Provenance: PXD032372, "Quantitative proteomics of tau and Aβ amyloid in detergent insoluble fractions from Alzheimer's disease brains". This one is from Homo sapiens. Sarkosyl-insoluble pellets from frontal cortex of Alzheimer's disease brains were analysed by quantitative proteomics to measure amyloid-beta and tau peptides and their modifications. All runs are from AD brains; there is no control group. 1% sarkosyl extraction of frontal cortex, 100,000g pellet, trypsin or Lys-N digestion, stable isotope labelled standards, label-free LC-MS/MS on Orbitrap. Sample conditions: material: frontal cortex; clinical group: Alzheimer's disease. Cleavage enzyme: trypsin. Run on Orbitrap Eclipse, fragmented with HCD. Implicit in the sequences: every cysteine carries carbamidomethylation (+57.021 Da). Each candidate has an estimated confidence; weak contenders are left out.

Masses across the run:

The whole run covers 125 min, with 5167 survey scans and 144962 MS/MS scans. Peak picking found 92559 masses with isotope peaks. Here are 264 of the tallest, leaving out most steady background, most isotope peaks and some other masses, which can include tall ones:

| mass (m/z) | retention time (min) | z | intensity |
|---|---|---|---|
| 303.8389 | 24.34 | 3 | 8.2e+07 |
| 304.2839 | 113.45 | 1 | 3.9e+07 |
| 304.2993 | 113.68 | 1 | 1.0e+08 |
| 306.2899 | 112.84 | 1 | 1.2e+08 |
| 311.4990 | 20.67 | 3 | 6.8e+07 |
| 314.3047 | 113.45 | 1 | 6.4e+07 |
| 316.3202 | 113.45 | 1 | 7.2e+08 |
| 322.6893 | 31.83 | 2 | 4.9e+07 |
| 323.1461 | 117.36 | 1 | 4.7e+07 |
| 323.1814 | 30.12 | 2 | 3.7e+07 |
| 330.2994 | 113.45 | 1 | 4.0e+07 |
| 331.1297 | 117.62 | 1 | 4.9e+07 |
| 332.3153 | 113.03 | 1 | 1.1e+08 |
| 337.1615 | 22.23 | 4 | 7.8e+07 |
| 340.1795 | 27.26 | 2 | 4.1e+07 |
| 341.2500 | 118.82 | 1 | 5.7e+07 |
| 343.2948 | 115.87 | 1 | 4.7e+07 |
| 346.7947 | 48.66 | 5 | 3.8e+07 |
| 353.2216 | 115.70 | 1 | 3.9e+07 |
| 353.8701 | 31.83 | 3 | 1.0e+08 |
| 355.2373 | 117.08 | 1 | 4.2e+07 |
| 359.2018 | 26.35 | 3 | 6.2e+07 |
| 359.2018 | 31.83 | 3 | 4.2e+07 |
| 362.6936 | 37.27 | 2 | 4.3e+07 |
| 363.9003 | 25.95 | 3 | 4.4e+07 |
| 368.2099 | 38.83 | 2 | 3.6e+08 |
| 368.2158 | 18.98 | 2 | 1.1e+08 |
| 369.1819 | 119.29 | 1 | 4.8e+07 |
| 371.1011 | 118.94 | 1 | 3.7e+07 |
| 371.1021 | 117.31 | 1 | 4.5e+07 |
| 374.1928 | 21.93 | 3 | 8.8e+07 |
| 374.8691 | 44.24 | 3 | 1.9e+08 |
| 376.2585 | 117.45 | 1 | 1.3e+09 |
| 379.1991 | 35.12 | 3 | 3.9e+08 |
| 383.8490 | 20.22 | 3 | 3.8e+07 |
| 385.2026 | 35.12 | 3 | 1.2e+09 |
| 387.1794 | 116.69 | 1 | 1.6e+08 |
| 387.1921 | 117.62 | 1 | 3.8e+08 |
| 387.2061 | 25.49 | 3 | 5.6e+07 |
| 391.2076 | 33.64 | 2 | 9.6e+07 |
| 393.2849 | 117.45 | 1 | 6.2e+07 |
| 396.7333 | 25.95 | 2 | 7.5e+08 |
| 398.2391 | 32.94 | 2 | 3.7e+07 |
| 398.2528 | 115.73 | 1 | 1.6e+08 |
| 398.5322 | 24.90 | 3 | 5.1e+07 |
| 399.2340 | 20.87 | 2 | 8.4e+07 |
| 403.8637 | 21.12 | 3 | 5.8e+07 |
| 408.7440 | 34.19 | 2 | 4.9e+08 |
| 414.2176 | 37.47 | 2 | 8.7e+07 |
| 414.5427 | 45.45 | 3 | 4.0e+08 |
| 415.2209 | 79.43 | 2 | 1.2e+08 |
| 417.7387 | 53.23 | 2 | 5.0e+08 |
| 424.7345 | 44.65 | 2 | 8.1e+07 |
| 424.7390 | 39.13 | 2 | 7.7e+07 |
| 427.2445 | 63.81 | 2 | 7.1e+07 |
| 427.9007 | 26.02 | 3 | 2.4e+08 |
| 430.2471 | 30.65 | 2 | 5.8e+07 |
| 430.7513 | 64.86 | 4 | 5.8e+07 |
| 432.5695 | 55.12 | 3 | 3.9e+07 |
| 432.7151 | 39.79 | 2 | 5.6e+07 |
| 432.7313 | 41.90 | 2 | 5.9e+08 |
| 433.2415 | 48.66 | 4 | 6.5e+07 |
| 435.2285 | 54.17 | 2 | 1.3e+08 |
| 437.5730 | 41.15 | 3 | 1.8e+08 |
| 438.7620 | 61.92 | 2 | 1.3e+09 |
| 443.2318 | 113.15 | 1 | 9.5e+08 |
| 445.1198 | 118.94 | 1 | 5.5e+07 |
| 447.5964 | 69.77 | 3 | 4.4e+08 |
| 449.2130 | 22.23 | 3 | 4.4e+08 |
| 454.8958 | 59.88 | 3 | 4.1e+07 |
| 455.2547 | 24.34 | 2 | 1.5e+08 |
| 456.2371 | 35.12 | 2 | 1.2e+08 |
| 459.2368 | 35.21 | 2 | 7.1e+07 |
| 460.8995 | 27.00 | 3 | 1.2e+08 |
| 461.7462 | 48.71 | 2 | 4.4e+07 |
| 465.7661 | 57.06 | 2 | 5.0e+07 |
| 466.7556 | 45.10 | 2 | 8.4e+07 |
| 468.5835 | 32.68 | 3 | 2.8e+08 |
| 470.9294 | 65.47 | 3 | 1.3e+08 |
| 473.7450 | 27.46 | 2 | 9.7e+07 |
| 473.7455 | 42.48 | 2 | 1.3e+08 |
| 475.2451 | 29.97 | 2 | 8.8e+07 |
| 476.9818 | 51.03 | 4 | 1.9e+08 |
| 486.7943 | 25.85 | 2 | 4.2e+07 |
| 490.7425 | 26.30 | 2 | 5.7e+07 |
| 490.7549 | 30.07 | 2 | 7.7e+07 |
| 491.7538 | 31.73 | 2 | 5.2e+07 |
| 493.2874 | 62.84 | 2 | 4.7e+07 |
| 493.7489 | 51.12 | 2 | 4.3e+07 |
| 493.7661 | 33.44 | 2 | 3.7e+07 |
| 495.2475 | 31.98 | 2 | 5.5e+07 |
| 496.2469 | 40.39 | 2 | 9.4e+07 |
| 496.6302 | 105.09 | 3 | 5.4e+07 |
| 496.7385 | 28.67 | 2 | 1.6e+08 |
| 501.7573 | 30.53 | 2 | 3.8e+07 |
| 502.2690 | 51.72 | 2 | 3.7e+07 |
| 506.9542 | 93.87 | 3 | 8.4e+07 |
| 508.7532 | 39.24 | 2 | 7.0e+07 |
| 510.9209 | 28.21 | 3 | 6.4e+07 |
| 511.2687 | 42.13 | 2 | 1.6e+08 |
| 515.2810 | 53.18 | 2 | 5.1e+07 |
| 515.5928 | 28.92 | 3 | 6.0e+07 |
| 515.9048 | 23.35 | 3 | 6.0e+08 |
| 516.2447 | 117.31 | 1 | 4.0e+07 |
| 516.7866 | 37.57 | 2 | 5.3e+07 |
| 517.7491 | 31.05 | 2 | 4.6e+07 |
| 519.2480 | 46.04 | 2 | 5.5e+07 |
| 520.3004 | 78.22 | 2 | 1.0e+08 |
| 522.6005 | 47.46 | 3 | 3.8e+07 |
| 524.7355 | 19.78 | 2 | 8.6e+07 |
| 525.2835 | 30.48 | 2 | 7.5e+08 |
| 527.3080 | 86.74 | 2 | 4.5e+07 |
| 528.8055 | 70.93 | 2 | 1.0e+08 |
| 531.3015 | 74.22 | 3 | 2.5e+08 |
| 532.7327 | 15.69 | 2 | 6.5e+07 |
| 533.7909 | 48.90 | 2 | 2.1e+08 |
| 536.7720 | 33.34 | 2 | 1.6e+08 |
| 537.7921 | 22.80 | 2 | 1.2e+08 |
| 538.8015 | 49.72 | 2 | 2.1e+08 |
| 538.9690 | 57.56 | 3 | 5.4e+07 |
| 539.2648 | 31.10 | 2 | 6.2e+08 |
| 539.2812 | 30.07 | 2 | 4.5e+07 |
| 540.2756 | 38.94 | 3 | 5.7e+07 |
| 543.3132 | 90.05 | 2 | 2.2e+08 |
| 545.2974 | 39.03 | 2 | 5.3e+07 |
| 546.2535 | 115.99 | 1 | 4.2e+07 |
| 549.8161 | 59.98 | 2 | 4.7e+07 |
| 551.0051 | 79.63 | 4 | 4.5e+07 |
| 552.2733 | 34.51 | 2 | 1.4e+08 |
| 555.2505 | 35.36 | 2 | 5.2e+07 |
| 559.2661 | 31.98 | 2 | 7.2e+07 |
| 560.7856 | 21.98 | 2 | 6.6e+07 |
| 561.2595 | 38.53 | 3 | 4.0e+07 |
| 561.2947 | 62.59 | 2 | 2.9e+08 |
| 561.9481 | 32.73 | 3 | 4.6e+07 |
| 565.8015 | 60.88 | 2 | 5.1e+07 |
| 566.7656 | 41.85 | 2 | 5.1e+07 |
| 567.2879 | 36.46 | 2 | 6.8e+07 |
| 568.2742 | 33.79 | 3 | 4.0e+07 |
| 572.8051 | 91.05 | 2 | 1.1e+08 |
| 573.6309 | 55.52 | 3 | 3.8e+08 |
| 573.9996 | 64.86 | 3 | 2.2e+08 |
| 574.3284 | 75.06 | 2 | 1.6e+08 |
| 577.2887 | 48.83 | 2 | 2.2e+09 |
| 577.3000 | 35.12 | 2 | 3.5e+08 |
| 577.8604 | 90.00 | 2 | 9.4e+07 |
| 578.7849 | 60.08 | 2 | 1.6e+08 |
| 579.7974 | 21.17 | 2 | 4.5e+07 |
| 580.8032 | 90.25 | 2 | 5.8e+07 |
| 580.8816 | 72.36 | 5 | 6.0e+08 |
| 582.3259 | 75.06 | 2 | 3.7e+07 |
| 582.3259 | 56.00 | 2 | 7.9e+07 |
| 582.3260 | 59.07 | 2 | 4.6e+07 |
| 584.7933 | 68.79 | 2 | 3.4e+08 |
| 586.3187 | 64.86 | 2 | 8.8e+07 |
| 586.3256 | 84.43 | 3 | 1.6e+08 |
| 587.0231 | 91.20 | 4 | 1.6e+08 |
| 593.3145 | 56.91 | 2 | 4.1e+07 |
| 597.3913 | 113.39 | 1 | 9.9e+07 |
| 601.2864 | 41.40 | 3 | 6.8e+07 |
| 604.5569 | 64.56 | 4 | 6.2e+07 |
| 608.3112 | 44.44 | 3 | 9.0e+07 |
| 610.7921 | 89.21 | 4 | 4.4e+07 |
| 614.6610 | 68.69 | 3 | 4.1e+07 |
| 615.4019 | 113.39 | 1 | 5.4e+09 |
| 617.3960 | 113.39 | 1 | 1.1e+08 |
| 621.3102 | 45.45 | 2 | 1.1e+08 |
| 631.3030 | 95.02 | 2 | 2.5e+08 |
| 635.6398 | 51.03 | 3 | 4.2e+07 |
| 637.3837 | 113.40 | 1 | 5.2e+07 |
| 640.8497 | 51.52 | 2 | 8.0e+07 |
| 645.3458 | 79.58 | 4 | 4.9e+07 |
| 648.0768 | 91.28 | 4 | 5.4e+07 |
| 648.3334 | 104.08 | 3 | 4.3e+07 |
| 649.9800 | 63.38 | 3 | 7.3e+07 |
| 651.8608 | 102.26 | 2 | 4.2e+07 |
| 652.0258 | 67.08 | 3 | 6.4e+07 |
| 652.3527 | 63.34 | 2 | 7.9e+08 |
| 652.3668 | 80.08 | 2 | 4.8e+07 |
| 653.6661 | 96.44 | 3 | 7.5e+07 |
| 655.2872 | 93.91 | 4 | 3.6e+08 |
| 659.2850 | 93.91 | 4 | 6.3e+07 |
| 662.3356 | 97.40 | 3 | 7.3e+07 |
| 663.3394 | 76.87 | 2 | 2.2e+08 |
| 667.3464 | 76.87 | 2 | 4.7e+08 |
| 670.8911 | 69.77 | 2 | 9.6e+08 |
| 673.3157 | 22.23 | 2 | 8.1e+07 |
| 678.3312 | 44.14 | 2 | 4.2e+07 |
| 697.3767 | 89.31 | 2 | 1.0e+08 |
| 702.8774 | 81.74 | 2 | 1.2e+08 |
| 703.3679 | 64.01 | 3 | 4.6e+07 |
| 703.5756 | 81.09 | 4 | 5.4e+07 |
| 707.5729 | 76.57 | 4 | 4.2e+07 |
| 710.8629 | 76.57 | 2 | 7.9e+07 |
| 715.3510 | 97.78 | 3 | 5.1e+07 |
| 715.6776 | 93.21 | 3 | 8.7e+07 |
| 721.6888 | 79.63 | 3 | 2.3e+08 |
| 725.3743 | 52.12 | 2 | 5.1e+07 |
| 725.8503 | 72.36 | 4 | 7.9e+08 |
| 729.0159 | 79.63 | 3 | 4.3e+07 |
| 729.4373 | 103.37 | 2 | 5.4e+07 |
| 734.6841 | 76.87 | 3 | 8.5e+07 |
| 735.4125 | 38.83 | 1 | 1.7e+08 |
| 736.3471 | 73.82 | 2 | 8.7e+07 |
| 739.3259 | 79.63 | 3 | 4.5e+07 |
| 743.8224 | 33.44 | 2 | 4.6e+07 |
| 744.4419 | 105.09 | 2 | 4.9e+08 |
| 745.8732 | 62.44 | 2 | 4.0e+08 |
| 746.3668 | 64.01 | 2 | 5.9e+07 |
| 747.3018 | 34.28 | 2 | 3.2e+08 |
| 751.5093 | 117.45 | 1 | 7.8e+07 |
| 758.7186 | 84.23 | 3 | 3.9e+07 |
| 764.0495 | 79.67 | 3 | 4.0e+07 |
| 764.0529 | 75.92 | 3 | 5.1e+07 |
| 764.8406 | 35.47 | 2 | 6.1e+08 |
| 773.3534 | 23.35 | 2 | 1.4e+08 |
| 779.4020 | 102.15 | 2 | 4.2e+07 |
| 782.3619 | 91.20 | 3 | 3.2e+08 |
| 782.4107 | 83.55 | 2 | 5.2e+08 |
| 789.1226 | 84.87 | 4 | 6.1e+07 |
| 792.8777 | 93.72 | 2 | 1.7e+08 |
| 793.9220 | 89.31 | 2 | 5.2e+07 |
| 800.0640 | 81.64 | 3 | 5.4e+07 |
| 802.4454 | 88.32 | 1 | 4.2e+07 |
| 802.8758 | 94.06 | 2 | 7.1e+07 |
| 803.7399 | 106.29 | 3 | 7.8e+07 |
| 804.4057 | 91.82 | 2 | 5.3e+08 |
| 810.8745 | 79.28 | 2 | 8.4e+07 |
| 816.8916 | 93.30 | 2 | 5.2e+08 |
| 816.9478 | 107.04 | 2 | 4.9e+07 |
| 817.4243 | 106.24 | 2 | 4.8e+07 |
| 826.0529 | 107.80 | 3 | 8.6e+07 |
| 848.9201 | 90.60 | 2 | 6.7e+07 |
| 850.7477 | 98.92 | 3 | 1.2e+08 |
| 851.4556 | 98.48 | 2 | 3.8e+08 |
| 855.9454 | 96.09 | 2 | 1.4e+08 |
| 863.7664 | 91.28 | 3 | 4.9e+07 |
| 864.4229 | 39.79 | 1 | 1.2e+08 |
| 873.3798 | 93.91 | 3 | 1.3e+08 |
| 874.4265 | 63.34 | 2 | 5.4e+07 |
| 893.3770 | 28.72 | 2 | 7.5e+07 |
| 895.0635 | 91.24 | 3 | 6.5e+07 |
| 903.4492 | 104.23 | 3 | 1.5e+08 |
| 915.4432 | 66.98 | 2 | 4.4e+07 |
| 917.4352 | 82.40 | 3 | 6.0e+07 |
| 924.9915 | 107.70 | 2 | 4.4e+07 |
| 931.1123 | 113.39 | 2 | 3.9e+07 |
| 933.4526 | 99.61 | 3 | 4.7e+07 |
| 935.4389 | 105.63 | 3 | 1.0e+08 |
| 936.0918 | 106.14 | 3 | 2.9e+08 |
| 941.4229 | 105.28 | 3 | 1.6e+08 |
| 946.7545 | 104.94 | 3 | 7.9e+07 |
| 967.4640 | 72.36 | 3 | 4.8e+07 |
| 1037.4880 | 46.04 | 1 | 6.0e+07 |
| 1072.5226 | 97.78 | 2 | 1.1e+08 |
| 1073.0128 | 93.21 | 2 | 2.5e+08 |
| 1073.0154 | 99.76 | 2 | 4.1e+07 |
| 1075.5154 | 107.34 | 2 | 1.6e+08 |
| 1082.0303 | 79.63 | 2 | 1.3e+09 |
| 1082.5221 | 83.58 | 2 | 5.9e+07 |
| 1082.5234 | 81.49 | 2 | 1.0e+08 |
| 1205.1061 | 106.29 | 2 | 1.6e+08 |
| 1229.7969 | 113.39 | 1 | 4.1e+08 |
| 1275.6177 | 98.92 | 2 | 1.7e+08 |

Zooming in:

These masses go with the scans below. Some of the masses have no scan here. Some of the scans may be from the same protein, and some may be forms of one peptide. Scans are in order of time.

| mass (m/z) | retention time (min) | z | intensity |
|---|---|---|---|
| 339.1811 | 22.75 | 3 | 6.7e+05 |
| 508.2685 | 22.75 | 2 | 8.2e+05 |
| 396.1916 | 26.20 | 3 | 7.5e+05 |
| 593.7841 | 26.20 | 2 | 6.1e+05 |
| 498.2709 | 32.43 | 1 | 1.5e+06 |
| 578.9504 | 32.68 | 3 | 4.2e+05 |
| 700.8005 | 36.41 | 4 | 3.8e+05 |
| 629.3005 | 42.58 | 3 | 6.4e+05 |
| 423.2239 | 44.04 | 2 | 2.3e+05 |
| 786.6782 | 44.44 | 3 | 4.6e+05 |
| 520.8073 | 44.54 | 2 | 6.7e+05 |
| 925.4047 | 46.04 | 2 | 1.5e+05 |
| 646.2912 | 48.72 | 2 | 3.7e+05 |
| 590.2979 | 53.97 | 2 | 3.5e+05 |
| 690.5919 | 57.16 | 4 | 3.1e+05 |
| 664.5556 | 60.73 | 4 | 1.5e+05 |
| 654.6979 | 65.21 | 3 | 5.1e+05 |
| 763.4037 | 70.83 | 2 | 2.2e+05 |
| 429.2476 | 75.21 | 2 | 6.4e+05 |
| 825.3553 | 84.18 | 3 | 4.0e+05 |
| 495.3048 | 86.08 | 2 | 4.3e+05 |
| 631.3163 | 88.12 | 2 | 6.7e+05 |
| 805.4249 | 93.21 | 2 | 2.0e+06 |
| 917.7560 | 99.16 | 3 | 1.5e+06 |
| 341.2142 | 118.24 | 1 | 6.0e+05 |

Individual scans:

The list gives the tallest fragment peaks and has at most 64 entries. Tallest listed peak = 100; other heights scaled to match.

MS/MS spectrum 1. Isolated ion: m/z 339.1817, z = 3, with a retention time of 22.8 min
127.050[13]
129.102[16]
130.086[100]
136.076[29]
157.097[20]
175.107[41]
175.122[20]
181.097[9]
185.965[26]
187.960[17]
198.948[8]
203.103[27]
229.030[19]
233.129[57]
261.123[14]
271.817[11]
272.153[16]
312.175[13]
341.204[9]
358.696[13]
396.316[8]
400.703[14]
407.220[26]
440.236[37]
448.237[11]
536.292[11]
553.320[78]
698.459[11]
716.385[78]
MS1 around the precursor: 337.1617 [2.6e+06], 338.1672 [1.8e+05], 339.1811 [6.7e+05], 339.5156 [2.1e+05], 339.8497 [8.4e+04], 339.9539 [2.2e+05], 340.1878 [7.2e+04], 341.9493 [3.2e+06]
Annotated peaks: y2 (312.175), y3 (440.236), y4 (553.320), y5 (716.385), y5^2 (358.696), y6^2 (407.220), y6^3 (271.817), b2 (203.103), y4-17 (536.292), a2 (175.107), internal PY-28 (233.129), internal PY (261.123), Imm-Y (136.076)
Interpretation: TTPYLQHR
Est. probability: 0.99

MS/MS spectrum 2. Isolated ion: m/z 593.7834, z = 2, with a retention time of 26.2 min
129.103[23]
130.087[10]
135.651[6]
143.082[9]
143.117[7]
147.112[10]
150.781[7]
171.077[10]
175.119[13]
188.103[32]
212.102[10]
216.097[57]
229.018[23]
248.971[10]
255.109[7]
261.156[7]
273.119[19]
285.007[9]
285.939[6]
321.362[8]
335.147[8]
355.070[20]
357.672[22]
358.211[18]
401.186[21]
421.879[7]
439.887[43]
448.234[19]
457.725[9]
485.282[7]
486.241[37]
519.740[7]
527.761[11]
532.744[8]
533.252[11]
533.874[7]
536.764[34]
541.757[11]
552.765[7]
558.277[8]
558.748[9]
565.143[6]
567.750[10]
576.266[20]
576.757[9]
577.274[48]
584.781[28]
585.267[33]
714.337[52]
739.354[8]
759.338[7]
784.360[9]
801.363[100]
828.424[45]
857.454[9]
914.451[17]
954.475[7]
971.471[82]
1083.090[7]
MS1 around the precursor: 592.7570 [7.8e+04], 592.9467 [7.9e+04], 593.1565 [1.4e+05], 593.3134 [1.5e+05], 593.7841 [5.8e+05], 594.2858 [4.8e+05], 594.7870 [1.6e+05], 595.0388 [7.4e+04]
Annotated peaks: y1 (175.119), y2 (335.147), y3 (448.234), y4 (577.274), y5 (714.337), y5^2 (357.672), y6 (801.363), y6^2 (401.186), y7 (914.451), y7^2 (457.725), y8 (971.471), y8^2 (486.241), y9^2 (536.764), b2 (216.097), b3 (273.119), y9-18^2 (527.761), b3-18 (255.109), a2 (188.103), prec-18^2 (584.781), prec-17^2 (585.267)
Interpretation: NTGLSHELCR
Est. probability: 0.99

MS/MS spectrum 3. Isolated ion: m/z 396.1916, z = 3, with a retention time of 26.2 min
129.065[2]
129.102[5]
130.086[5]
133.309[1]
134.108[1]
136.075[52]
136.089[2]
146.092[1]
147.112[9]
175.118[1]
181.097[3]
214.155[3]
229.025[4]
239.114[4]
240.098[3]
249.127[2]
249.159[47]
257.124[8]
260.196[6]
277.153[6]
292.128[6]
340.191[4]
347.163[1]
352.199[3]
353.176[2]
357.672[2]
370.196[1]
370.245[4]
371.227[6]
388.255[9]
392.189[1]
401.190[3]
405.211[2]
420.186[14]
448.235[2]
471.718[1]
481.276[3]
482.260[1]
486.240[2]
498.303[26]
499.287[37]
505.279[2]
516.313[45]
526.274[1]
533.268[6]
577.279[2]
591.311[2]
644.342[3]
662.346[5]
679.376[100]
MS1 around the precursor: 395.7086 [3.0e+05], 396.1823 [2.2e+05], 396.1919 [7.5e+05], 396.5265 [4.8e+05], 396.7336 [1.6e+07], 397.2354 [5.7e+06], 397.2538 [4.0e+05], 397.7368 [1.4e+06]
Same neutral mass as scan 2, at another charge and at about the same time. The peaks in common include that scan's y1, y3, y4, y5^2, y6^2 and y8^2.
Annotated peaks: y1 (175.118), y3 (448.235), y4 (577.279), y5^2 (357.672), y6^2 (401.190), y8^2 (486.240), y6-18^2 (392.189)
Interpretation: NTGLSHELCR
Est. probability: 0.90

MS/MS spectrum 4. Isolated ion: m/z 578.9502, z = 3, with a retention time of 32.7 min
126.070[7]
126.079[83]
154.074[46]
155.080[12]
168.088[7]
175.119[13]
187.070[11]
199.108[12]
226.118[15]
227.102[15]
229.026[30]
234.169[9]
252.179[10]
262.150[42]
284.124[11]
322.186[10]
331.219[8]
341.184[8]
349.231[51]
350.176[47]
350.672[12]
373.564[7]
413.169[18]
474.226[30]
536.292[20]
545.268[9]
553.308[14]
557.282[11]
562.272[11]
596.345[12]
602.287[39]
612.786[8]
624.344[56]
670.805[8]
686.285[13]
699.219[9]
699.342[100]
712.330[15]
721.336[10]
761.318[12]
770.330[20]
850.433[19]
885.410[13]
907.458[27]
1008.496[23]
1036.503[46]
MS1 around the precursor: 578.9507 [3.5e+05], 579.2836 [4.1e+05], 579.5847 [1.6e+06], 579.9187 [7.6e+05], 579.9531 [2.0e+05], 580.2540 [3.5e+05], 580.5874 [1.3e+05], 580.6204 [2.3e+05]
Annotated peaks: y1 (175.119), y2 (262.150), y4 (474.226), y5 (545.268), y6 (602.287), y7 (699.342), y7^2 (350.176), y9 (885.410), b5 (553.308), b6 (624.344), b8 (850.433), b9 (907.458), b10 (1036.503), internal PG (155.080), internal EG (187.070), internal PE-28 (199.108), internal PGA (226.118), internal PE (227.102), internal PEG (284.124), internal PEGE (413.169)
Interpretation: ARPEVAPEGEPGAPDSR
Est. probability: 0.99

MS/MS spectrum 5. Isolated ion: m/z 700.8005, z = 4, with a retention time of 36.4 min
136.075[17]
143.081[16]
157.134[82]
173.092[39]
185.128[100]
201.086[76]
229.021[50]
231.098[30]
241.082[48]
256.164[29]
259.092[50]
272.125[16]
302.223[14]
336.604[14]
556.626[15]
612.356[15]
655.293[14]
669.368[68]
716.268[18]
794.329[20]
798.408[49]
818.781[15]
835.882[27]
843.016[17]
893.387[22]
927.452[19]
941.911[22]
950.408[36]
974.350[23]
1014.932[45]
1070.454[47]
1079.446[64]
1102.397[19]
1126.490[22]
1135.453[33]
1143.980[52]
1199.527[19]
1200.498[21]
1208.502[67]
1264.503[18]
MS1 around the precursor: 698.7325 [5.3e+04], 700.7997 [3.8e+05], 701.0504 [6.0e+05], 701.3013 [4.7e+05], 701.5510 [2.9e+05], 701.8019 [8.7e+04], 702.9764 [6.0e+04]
Annotated peaks: y6 (612.356), y7 (669.368), y8 (798.408), y9 (927.452), y15^2 (835.882), y16^2 (893.387), y17^2 (950.408), y18^2 (1014.932), y19^2 (1079.446), y20^2 (1143.980), y21^2 (1208.502), b2 (185.128), b3 (256.164), y17-17^2 (941.911), y19-18^2 (1070.454), y20-17^2 (1135.453), y22-17^2 (1264.503), a2 (157.134), internal AA (143.081), internal AE-28 (173.092), internal AE (201.086), internal EE-28 (231.098), internal EE-18 (241.082), internal EE (259.092), internal AAE (272.125), Imm-Y (136.075)
Interpretation: IAAEEEEENDGHYQEEEEGGAHSLK
Est. probability: 0.99

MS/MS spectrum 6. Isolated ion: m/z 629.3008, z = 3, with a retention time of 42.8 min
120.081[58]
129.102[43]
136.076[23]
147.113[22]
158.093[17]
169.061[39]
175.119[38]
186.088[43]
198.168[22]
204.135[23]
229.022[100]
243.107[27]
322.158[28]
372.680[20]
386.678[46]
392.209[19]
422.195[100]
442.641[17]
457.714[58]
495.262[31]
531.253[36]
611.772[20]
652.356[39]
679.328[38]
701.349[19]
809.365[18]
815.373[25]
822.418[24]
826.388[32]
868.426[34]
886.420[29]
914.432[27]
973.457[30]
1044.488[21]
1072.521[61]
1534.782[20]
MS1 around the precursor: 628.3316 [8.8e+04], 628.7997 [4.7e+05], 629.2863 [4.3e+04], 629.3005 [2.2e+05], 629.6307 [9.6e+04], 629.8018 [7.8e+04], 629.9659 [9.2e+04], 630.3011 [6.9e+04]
Annotated peaks: none made
Interpretation: no reliable match

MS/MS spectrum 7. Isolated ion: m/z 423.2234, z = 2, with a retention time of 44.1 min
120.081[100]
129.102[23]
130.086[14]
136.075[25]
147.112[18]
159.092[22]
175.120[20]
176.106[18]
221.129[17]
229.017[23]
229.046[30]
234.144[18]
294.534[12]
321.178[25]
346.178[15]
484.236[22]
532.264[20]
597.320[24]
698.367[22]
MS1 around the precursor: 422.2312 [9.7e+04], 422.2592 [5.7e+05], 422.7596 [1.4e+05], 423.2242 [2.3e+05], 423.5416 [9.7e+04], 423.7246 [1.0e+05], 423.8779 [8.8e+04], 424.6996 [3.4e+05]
Annotated peaks: y1 (147.112), y2 (234.144), y3 (321.178), y4 (484.236), y5 (597.320), y6 (698.367), y1-18 (129.102), y1-17 (130.086), a2 (221.129), Imm-F (120.081), Imm-Y (136.075)
Interpretation: FTLYSSK
Est. probability: 0.99

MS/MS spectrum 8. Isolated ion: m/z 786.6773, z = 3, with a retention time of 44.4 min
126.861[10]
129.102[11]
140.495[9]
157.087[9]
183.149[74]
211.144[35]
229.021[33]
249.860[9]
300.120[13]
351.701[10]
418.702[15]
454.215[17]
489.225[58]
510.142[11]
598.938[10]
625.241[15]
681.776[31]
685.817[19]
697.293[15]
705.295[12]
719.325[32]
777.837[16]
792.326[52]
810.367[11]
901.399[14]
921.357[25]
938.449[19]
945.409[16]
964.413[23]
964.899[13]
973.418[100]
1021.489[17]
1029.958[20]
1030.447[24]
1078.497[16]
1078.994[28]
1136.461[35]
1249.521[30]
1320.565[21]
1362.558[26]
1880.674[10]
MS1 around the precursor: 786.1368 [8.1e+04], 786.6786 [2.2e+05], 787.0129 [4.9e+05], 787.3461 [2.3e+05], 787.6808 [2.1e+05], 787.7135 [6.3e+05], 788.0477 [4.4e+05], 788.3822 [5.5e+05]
Annotated peaks: y4 (489.225), y6 (705.295), y7 (792.326), y8 (921.357), y10 (1136.461), y12 (1320.565), y18^2 (973.418), y19^2 (1029.958), y20^2 (1078.497), b3 (300.120), b9 (901.399), b14^2 (719.325), y14-18^2 (777.837), y18-18^2 (964.413), y18-17^2 (964.899), internal PL-28 (183.149), internal PL (211.144), y20^2+i (1078.994)
Interpretation: SDPLGSTQDHALSQESSEPGCR
Est. probability: 0.90

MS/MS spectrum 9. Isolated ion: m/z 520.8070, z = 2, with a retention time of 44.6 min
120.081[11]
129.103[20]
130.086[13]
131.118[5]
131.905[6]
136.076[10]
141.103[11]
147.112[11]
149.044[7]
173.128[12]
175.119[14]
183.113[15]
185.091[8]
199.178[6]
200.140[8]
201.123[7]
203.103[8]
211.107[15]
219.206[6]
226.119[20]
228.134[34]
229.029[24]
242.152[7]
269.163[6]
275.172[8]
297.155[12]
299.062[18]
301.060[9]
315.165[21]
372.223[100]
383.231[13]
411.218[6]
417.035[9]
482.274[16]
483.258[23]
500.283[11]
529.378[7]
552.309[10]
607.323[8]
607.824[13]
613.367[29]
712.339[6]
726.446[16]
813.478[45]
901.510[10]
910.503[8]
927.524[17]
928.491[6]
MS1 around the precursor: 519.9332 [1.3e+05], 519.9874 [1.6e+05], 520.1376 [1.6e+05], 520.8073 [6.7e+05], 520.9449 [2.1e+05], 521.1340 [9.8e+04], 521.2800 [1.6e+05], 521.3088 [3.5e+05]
Annotated peaks: y1 (147.112), y2 (275.172), y3 (372.223), y4 (500.283), y5 (613.367), y6 (726.446), y7 (813.478), y8 (927.524), b2 (228.134), b3 (315.165), y1-18 (129.103), y1-17 (130.086), y4-18 (482.274), y4-17 (483.258), y8-17 (910.503), b2-17 (211.107), b3-18 (297.155), b4-17 (411.218), a2 (200.140), internal SL-28 (173.128), internal SL-18 (183.113), internal SL (201.123), internal QP (226.119)
Interpretation: LNSLLQPQK
Est. probability: 0.99

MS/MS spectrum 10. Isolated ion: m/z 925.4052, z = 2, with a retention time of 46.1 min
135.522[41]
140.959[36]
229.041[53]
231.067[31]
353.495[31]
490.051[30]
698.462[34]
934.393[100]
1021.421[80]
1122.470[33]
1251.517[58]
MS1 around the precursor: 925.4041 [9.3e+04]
Annotated peaks: y7 (934.393), y8 (1021.421), y9 (1122.470), y10 (1251.517)
Interpretation: ILNEEETSPQCQMDR
Est. probability: 0.90

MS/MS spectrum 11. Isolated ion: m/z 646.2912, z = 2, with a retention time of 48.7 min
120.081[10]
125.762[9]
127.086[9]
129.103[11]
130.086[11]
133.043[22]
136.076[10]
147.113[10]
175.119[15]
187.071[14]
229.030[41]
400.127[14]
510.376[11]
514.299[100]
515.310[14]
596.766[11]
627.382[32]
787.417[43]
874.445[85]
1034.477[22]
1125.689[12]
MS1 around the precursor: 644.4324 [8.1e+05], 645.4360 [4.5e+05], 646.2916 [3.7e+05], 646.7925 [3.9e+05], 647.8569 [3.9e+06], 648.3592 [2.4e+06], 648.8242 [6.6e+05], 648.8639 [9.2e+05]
Annotated peaks: y1 (175.119), y4 (514.299), y5 (627.382), y6 (787.417), y7 (874.445), y8 (1034.477), b2 (187.071), b4-18 (400.127), Imm-C(cam) (133.043)
Interpretation: EGACSCLPLER
Est. probability: 0.99

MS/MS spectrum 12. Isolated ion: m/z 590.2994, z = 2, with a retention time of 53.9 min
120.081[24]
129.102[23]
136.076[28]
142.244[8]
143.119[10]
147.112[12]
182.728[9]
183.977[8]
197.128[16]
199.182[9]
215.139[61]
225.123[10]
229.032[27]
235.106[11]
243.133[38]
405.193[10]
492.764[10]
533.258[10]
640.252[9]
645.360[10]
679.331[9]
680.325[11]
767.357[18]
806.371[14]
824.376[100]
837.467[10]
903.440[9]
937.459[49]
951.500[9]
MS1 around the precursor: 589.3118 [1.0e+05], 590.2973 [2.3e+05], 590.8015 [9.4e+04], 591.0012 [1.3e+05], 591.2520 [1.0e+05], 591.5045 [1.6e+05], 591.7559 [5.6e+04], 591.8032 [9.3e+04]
Annotated peaks: y1 (147.112), y3 (405.193), y4 (533.258), y5 (680.325), y6 (767.357), y7 (824.376), y8 (937.459), b2 (243.133), y1-18 (129.102), y7-18 (806.371), b2-18 (225.123), a2 (215.139), internal SF (235.106), Imm-F (120.081)
Interpretation: ELIGSFQEEK
Est. probability: 0.99

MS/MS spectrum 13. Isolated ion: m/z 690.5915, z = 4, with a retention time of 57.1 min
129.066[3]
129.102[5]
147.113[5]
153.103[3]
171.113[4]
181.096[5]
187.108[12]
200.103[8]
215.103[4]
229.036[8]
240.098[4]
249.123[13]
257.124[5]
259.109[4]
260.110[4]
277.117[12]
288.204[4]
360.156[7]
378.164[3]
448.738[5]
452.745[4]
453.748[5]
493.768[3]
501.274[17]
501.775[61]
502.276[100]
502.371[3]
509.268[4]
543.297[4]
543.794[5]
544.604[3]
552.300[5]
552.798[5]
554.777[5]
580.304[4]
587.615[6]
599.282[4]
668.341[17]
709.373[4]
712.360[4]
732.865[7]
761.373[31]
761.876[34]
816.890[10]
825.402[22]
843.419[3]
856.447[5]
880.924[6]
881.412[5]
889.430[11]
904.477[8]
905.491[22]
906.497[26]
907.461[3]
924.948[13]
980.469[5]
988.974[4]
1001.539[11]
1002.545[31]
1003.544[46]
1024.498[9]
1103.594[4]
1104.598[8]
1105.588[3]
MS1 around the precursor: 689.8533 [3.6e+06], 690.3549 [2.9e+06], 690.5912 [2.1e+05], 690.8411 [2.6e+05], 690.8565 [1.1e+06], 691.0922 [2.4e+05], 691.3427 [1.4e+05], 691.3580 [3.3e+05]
Annotated peaks: y2 (288.204), y7^2 (448.738), y9^2 (554.777), y12^2 (668.341), y13^2 (732.865), y14^2 (761.373), y15^2 (825.402), y16^2 (889.430), y17^2 (924.948), y18^2 (988.974), y19^2 (1024.498), b2 (215.103), b5 (599.282), b6 (712.360), y15-17^2 (816.890), y16-17^2 (880.924), y18-17^2 (980.469), a2 (187.108), y14^2+i (761.876)
Interpretation: DVQQQIAQAQQGEGGLPDRGHEELR
Est. probability: 0.99

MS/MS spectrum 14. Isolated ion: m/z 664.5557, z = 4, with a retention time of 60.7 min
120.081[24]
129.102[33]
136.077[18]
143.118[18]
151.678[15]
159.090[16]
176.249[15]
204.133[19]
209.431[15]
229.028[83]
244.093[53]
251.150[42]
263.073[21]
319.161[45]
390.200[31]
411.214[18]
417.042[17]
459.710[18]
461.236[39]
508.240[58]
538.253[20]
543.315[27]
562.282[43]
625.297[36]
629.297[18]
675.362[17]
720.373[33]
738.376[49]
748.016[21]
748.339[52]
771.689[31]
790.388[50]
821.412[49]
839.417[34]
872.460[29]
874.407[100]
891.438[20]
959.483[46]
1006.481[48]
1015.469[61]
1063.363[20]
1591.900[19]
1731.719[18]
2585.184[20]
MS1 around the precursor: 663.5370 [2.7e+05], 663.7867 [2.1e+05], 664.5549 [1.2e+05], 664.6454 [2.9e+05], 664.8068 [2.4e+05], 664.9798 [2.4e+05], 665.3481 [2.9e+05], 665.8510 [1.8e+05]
Annotated peaks: y8^2 (459.710), y9 (1015.469), y9^2 (508.240), y11^2 (625.297), y16^2 (874.407), y21^3 (748.016), y22^3 (771.689), b3 (244.093), Imm-W (159.090)
Interpretation: GDAVAGWGGHPALGCPHPPEDDSSLR
Est. probability: 0.90

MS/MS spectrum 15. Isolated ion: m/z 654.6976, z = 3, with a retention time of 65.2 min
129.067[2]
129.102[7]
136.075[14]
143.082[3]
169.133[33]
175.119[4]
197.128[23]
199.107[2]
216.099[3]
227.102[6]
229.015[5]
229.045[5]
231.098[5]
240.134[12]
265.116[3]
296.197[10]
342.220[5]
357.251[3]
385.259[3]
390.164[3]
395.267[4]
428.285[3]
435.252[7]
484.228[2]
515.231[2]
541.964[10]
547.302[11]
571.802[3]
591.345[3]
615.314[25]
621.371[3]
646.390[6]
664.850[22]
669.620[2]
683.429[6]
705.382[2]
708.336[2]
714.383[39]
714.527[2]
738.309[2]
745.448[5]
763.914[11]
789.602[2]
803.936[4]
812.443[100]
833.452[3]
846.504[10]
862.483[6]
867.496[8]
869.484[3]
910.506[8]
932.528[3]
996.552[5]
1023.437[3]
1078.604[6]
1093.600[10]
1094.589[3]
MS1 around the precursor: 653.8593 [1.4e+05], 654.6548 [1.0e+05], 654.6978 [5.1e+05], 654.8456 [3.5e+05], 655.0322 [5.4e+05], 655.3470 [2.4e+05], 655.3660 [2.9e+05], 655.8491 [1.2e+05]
Annotated peaks: y1 (175.119), y3 (385.259), y6 (683.429), y6^2 (342.220), y8 (869.484), y8^2 (435.252), y11^2 (571.802), y12^2 (615.314), y13^2 (664.850), y14^2 (714.383), y15^2 (763.914), y16^2 (812.443), y18^2 (910.506), b2 (143.082), b3 (240.134), b12 (1093.600), y14-18^2 (705.382), y16-17^2 (803.936), internal PV-28 (169.133), internal PV (197.128), internal VPV (296.197), internal VPVV (395.267)
Interpretation: AAPVPVVVSSADADAARPLR
Est. probability: 0.99

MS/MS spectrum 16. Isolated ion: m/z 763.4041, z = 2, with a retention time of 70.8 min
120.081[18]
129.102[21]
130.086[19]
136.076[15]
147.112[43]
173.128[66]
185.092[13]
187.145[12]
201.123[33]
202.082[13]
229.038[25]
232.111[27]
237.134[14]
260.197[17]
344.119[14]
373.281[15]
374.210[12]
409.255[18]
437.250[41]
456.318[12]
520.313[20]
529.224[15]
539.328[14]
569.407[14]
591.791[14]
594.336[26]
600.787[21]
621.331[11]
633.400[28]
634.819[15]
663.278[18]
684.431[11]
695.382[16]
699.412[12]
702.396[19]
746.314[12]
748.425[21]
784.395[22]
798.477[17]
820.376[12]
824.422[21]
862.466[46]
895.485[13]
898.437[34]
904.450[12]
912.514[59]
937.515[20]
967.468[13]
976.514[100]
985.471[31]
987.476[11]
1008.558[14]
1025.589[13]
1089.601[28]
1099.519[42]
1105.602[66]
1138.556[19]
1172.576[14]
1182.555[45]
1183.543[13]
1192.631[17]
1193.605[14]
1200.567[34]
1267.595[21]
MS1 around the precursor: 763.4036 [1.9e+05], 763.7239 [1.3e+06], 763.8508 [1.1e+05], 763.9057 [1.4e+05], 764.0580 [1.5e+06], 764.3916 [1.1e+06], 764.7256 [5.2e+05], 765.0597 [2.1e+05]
Annotated peaks: y6 (594.336), y7 (695.382), y8 (824.422), y9 (937.515), y10 (1008.558), y11 (1105.602), y12 (1192.631), b7 (702.396), Imm-F (120.081)
Interpretation: FSVSPALETPGPPAR
Est. probability: 0.90

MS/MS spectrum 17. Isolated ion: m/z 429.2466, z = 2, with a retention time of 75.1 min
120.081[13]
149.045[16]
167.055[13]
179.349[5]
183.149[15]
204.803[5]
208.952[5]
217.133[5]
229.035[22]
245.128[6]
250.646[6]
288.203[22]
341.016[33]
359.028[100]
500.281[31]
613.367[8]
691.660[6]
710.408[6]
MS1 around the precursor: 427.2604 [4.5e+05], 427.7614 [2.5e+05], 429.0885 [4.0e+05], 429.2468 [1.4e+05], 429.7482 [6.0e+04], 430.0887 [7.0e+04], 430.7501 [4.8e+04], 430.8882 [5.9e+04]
Annotated peaks: y2 (288.203), y4 (500.281), y4^2 (250.646), y5 (613.367), y6 (710.408), b2 (245.128), a2 (217.133), Imm-F (120.081)
Interpretation: FPIPDLR
Est. probability: 0.99

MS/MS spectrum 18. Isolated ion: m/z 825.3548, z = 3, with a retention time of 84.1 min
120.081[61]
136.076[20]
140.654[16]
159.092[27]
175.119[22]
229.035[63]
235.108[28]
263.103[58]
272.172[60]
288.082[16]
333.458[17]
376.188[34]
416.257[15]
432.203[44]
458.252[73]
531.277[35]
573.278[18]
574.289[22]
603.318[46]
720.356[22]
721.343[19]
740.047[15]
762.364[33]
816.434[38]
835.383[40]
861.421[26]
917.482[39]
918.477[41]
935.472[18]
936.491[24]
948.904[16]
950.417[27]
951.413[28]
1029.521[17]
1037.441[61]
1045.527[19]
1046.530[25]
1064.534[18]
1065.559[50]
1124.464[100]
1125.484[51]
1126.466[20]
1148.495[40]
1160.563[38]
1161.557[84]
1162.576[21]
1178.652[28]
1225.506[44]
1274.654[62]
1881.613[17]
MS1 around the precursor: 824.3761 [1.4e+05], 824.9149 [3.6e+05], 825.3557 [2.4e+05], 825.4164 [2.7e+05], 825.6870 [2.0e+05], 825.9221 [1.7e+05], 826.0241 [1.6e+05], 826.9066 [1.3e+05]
Annotated peaks: y1 (175.119), y2 (272.172), y3 (458.252), y4 (573.278), y5 (720.356), y6 (835.383), y7 (950.417), y8 (1037.441), y9 (1124.464), y10 (1225.506), b3 (432.203), b4 (531.277), b7 (762.364), b8 (861.421), b11 (1148.495), b18^2 (951.413), internal DF-28 (235.108), internal DF (263.103), internal DGD (288.082), Imm-F (120.081), Imm-W (159.092)
Interpretation: FFHVSSGVDGDTTSSDDFDWPR
Est. probability: 0.99

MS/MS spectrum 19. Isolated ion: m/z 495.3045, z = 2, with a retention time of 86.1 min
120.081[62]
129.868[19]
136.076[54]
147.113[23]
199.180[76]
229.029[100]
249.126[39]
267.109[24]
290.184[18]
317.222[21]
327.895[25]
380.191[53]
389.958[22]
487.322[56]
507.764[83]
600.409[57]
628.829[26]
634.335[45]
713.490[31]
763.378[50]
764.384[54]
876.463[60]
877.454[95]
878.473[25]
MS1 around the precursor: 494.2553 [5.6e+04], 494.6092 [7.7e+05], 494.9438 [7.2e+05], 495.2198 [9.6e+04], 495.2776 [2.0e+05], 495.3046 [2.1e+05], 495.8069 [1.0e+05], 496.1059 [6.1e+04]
Annotated peaks: y1 (147.113), y3 (317.222), y5 (487.322), y6 (600.409), y7 (713.490), a2 (249.126), Imm-F (120.081)
Interpretation: EFLIAVGLK
Est. probability: 0.99

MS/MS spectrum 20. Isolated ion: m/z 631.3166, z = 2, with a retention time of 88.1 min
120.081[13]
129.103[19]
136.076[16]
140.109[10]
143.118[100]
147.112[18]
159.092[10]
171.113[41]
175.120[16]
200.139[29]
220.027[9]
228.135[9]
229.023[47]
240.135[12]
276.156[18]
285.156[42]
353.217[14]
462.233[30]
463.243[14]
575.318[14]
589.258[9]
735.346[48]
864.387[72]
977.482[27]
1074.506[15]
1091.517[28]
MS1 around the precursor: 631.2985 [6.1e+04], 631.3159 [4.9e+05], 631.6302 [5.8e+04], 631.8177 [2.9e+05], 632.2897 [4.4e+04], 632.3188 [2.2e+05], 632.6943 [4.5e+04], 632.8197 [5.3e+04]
Annotated peaks: y1 (147.112), y2 (276.156), y3 (462.233), y4 (575.318), y5 (735.346), y6 (864.387), y7 (977.482), y8 (1091.517), b2 (171.113), b3 (285.156), y1-18 (129.103), a2 (143.118), internal LN-28 (200.139), internal LN (228.135), Imm-W (159.092)
Interpretation: GLNLECLWEK
Est. probability: 0.99

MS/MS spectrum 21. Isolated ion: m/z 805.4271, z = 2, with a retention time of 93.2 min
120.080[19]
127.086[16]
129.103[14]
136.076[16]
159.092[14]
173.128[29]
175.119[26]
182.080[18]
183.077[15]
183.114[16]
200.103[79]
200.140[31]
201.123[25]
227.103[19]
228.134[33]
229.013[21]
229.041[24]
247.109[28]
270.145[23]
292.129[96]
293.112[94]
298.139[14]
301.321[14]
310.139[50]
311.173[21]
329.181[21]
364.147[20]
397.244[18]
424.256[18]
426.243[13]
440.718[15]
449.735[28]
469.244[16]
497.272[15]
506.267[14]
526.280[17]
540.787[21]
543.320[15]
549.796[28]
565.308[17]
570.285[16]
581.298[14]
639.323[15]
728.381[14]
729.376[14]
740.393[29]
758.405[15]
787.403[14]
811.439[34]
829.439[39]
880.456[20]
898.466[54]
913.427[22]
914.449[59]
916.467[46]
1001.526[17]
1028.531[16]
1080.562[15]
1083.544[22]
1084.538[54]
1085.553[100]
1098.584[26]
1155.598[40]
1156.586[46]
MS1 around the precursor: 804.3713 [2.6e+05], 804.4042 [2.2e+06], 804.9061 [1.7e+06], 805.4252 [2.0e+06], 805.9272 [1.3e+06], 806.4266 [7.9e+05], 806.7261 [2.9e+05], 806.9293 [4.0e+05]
Annotated peaks: y1 (182.080), y2 (310.139), y5 (581.298), b2 (228.134), b3 (329.181), b5 (543.320), b8 (758.405), b9 (829.439), b10 (916.467), y2-18 (292.129), y2-17 (293.112), y3-17 (364.147), b3-18 (311.173), b4-18 (424.256), b5-17 (526.280), b8-18 (740.393), b9-18 (811.439), b10-18 (898.466), b12-18 (1098.584), a2 (200.140), Imm-Y (136.076)
Interpretation: QVTITGSAASISLAQY
Est. probability: 0.99

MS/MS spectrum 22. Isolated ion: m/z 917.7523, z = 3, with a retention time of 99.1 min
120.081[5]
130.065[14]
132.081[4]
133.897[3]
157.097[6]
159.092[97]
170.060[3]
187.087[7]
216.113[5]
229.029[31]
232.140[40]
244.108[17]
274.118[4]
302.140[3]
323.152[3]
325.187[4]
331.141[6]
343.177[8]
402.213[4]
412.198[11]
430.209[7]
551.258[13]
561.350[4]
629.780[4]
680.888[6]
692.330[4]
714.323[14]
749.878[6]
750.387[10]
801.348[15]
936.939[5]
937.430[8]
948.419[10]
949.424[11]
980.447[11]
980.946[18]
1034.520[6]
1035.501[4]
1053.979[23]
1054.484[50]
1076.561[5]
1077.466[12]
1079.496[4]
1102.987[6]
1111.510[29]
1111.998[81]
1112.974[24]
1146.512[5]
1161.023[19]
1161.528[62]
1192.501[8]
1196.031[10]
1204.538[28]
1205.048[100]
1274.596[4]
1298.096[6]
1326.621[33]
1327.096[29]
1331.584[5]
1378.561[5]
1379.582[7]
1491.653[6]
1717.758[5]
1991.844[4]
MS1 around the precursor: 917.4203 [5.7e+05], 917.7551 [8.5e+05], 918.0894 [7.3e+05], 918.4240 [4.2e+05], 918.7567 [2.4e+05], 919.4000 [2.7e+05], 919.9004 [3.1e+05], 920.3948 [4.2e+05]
Annotated peaks: y2 (232.140), y5 (551.258), y6 (714.323), y7 (801.348), y8 (948.419), y9 (1077.466), y10 (1192.501), y12 (1378.561), y13 (1491.653), y15 (1717.758), y16^2 (937.430), y17^2 (980.946), y18^2 (1054.484), y19^2 (1111.998), y20^2 (1161.528), y21^2 (1205.048), y22^2 (1298.096), y23^2 (1326.621), b2 (157.097), b3 (343.177), b4 (430.209), b9 (1034.520), y19-18^2 (1102.987), y21-18^2 (1196.031), b4-18 (412.198), a4 (402.213), internal GW-28 (216.113), internal GW (244.108), internal WS (274.118), internal GWS (331.141), Imm-F (120.081), Imm-W (159.092), y8+i (949.424)
Interpretation: VGWSVDFSRPQ[Deamidated]LGEDEFSYGFDGR
Est. probability: 0.95

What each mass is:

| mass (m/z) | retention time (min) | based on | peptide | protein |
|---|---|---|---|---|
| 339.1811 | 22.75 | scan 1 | TTPYLQHR | NCKIPSD |
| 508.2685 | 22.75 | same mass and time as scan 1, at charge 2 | TTPYLQHR | NCKIPSD |
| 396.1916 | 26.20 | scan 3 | NTGLSHELCR | NCKIPSD |
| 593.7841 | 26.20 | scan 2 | NTGLSHELCR | NCKIPSD |
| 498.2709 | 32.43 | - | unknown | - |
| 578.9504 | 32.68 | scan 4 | ARPEVAPEGEPGAPDSR | LMTK3 |
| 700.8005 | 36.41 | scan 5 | IAAEEEEENDGHYQEEEEGGAHSLK | ATG2B |
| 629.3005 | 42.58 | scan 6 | unknown | - |
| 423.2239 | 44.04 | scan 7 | FTLYSSK | CDK14 |
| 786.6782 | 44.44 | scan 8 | SDPLGSTQDHALSQESSEPGCR | ZMYM4 |
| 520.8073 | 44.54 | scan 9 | LNSLLQPQK | ATG2B |
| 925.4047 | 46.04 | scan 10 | ILNEEETSPQCQMDR | NCKIPSD |
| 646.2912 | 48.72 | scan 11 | EGACSCLPLER | LMTK3 |
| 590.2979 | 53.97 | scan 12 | ELIGSFQEEK | ATG2B |
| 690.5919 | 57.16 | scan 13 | DVQQQIAQAQQGEGGLPDRGHEELR | SYNE1 |
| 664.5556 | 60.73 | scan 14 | GDAVAGWGGHPALGCPHPPEDDSSLR | LMTK3 |
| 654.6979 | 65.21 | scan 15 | AAPVPVVVSSADADAARPLR | LMTK3 |
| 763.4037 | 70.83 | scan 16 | FSVSPALETPGPPAR | LMTK3 |
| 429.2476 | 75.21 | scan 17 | FPIPDLR | ATG2B |
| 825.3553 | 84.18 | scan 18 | FFHVSSGVDGDTTSSDDFDWPR | ATG2B |
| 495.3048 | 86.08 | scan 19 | EFLIAVGLK | ATG2B |
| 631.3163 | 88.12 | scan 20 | GLNLECLWEK | LMTK3 |
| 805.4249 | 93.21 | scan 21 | QVTITGSAASISLAQY | PCBP1 (or a close relative) |
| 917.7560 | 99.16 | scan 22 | VGWSVDFSRPQ[Deamidated]LGEDEFSYGFDGR | HNRNPUL2 |
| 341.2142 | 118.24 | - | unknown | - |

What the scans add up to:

- Scans 1, 2, 3 and 10: 3 peptides of NCK-interacting protein with SH3 domain (NCKIPSD, Q9NZQ3). These scans cover residues 323-332, 670-677 and 690-704 of its 722 residues.
- Scans 4, 11, 14, 15, 16 and 20: 6 peptides of Serine/threonine-protein kinase LMTK3 (LMTK3, Q96Q04). These scans cover residues 474-483, 675-711, 1168-1184, 1308-1327 and 1434-1448 of its 1460 residues.
- Scans 5, 9, 12, 17, 18 and 19: 6 peptides of Autophagy-related protein 2 homolog B (ATG2B, Q96BY7). These scans cover residues 692-700, 756-762, 810-819, 826-847, 864-888 and 1188-1196 of its 2078 residues.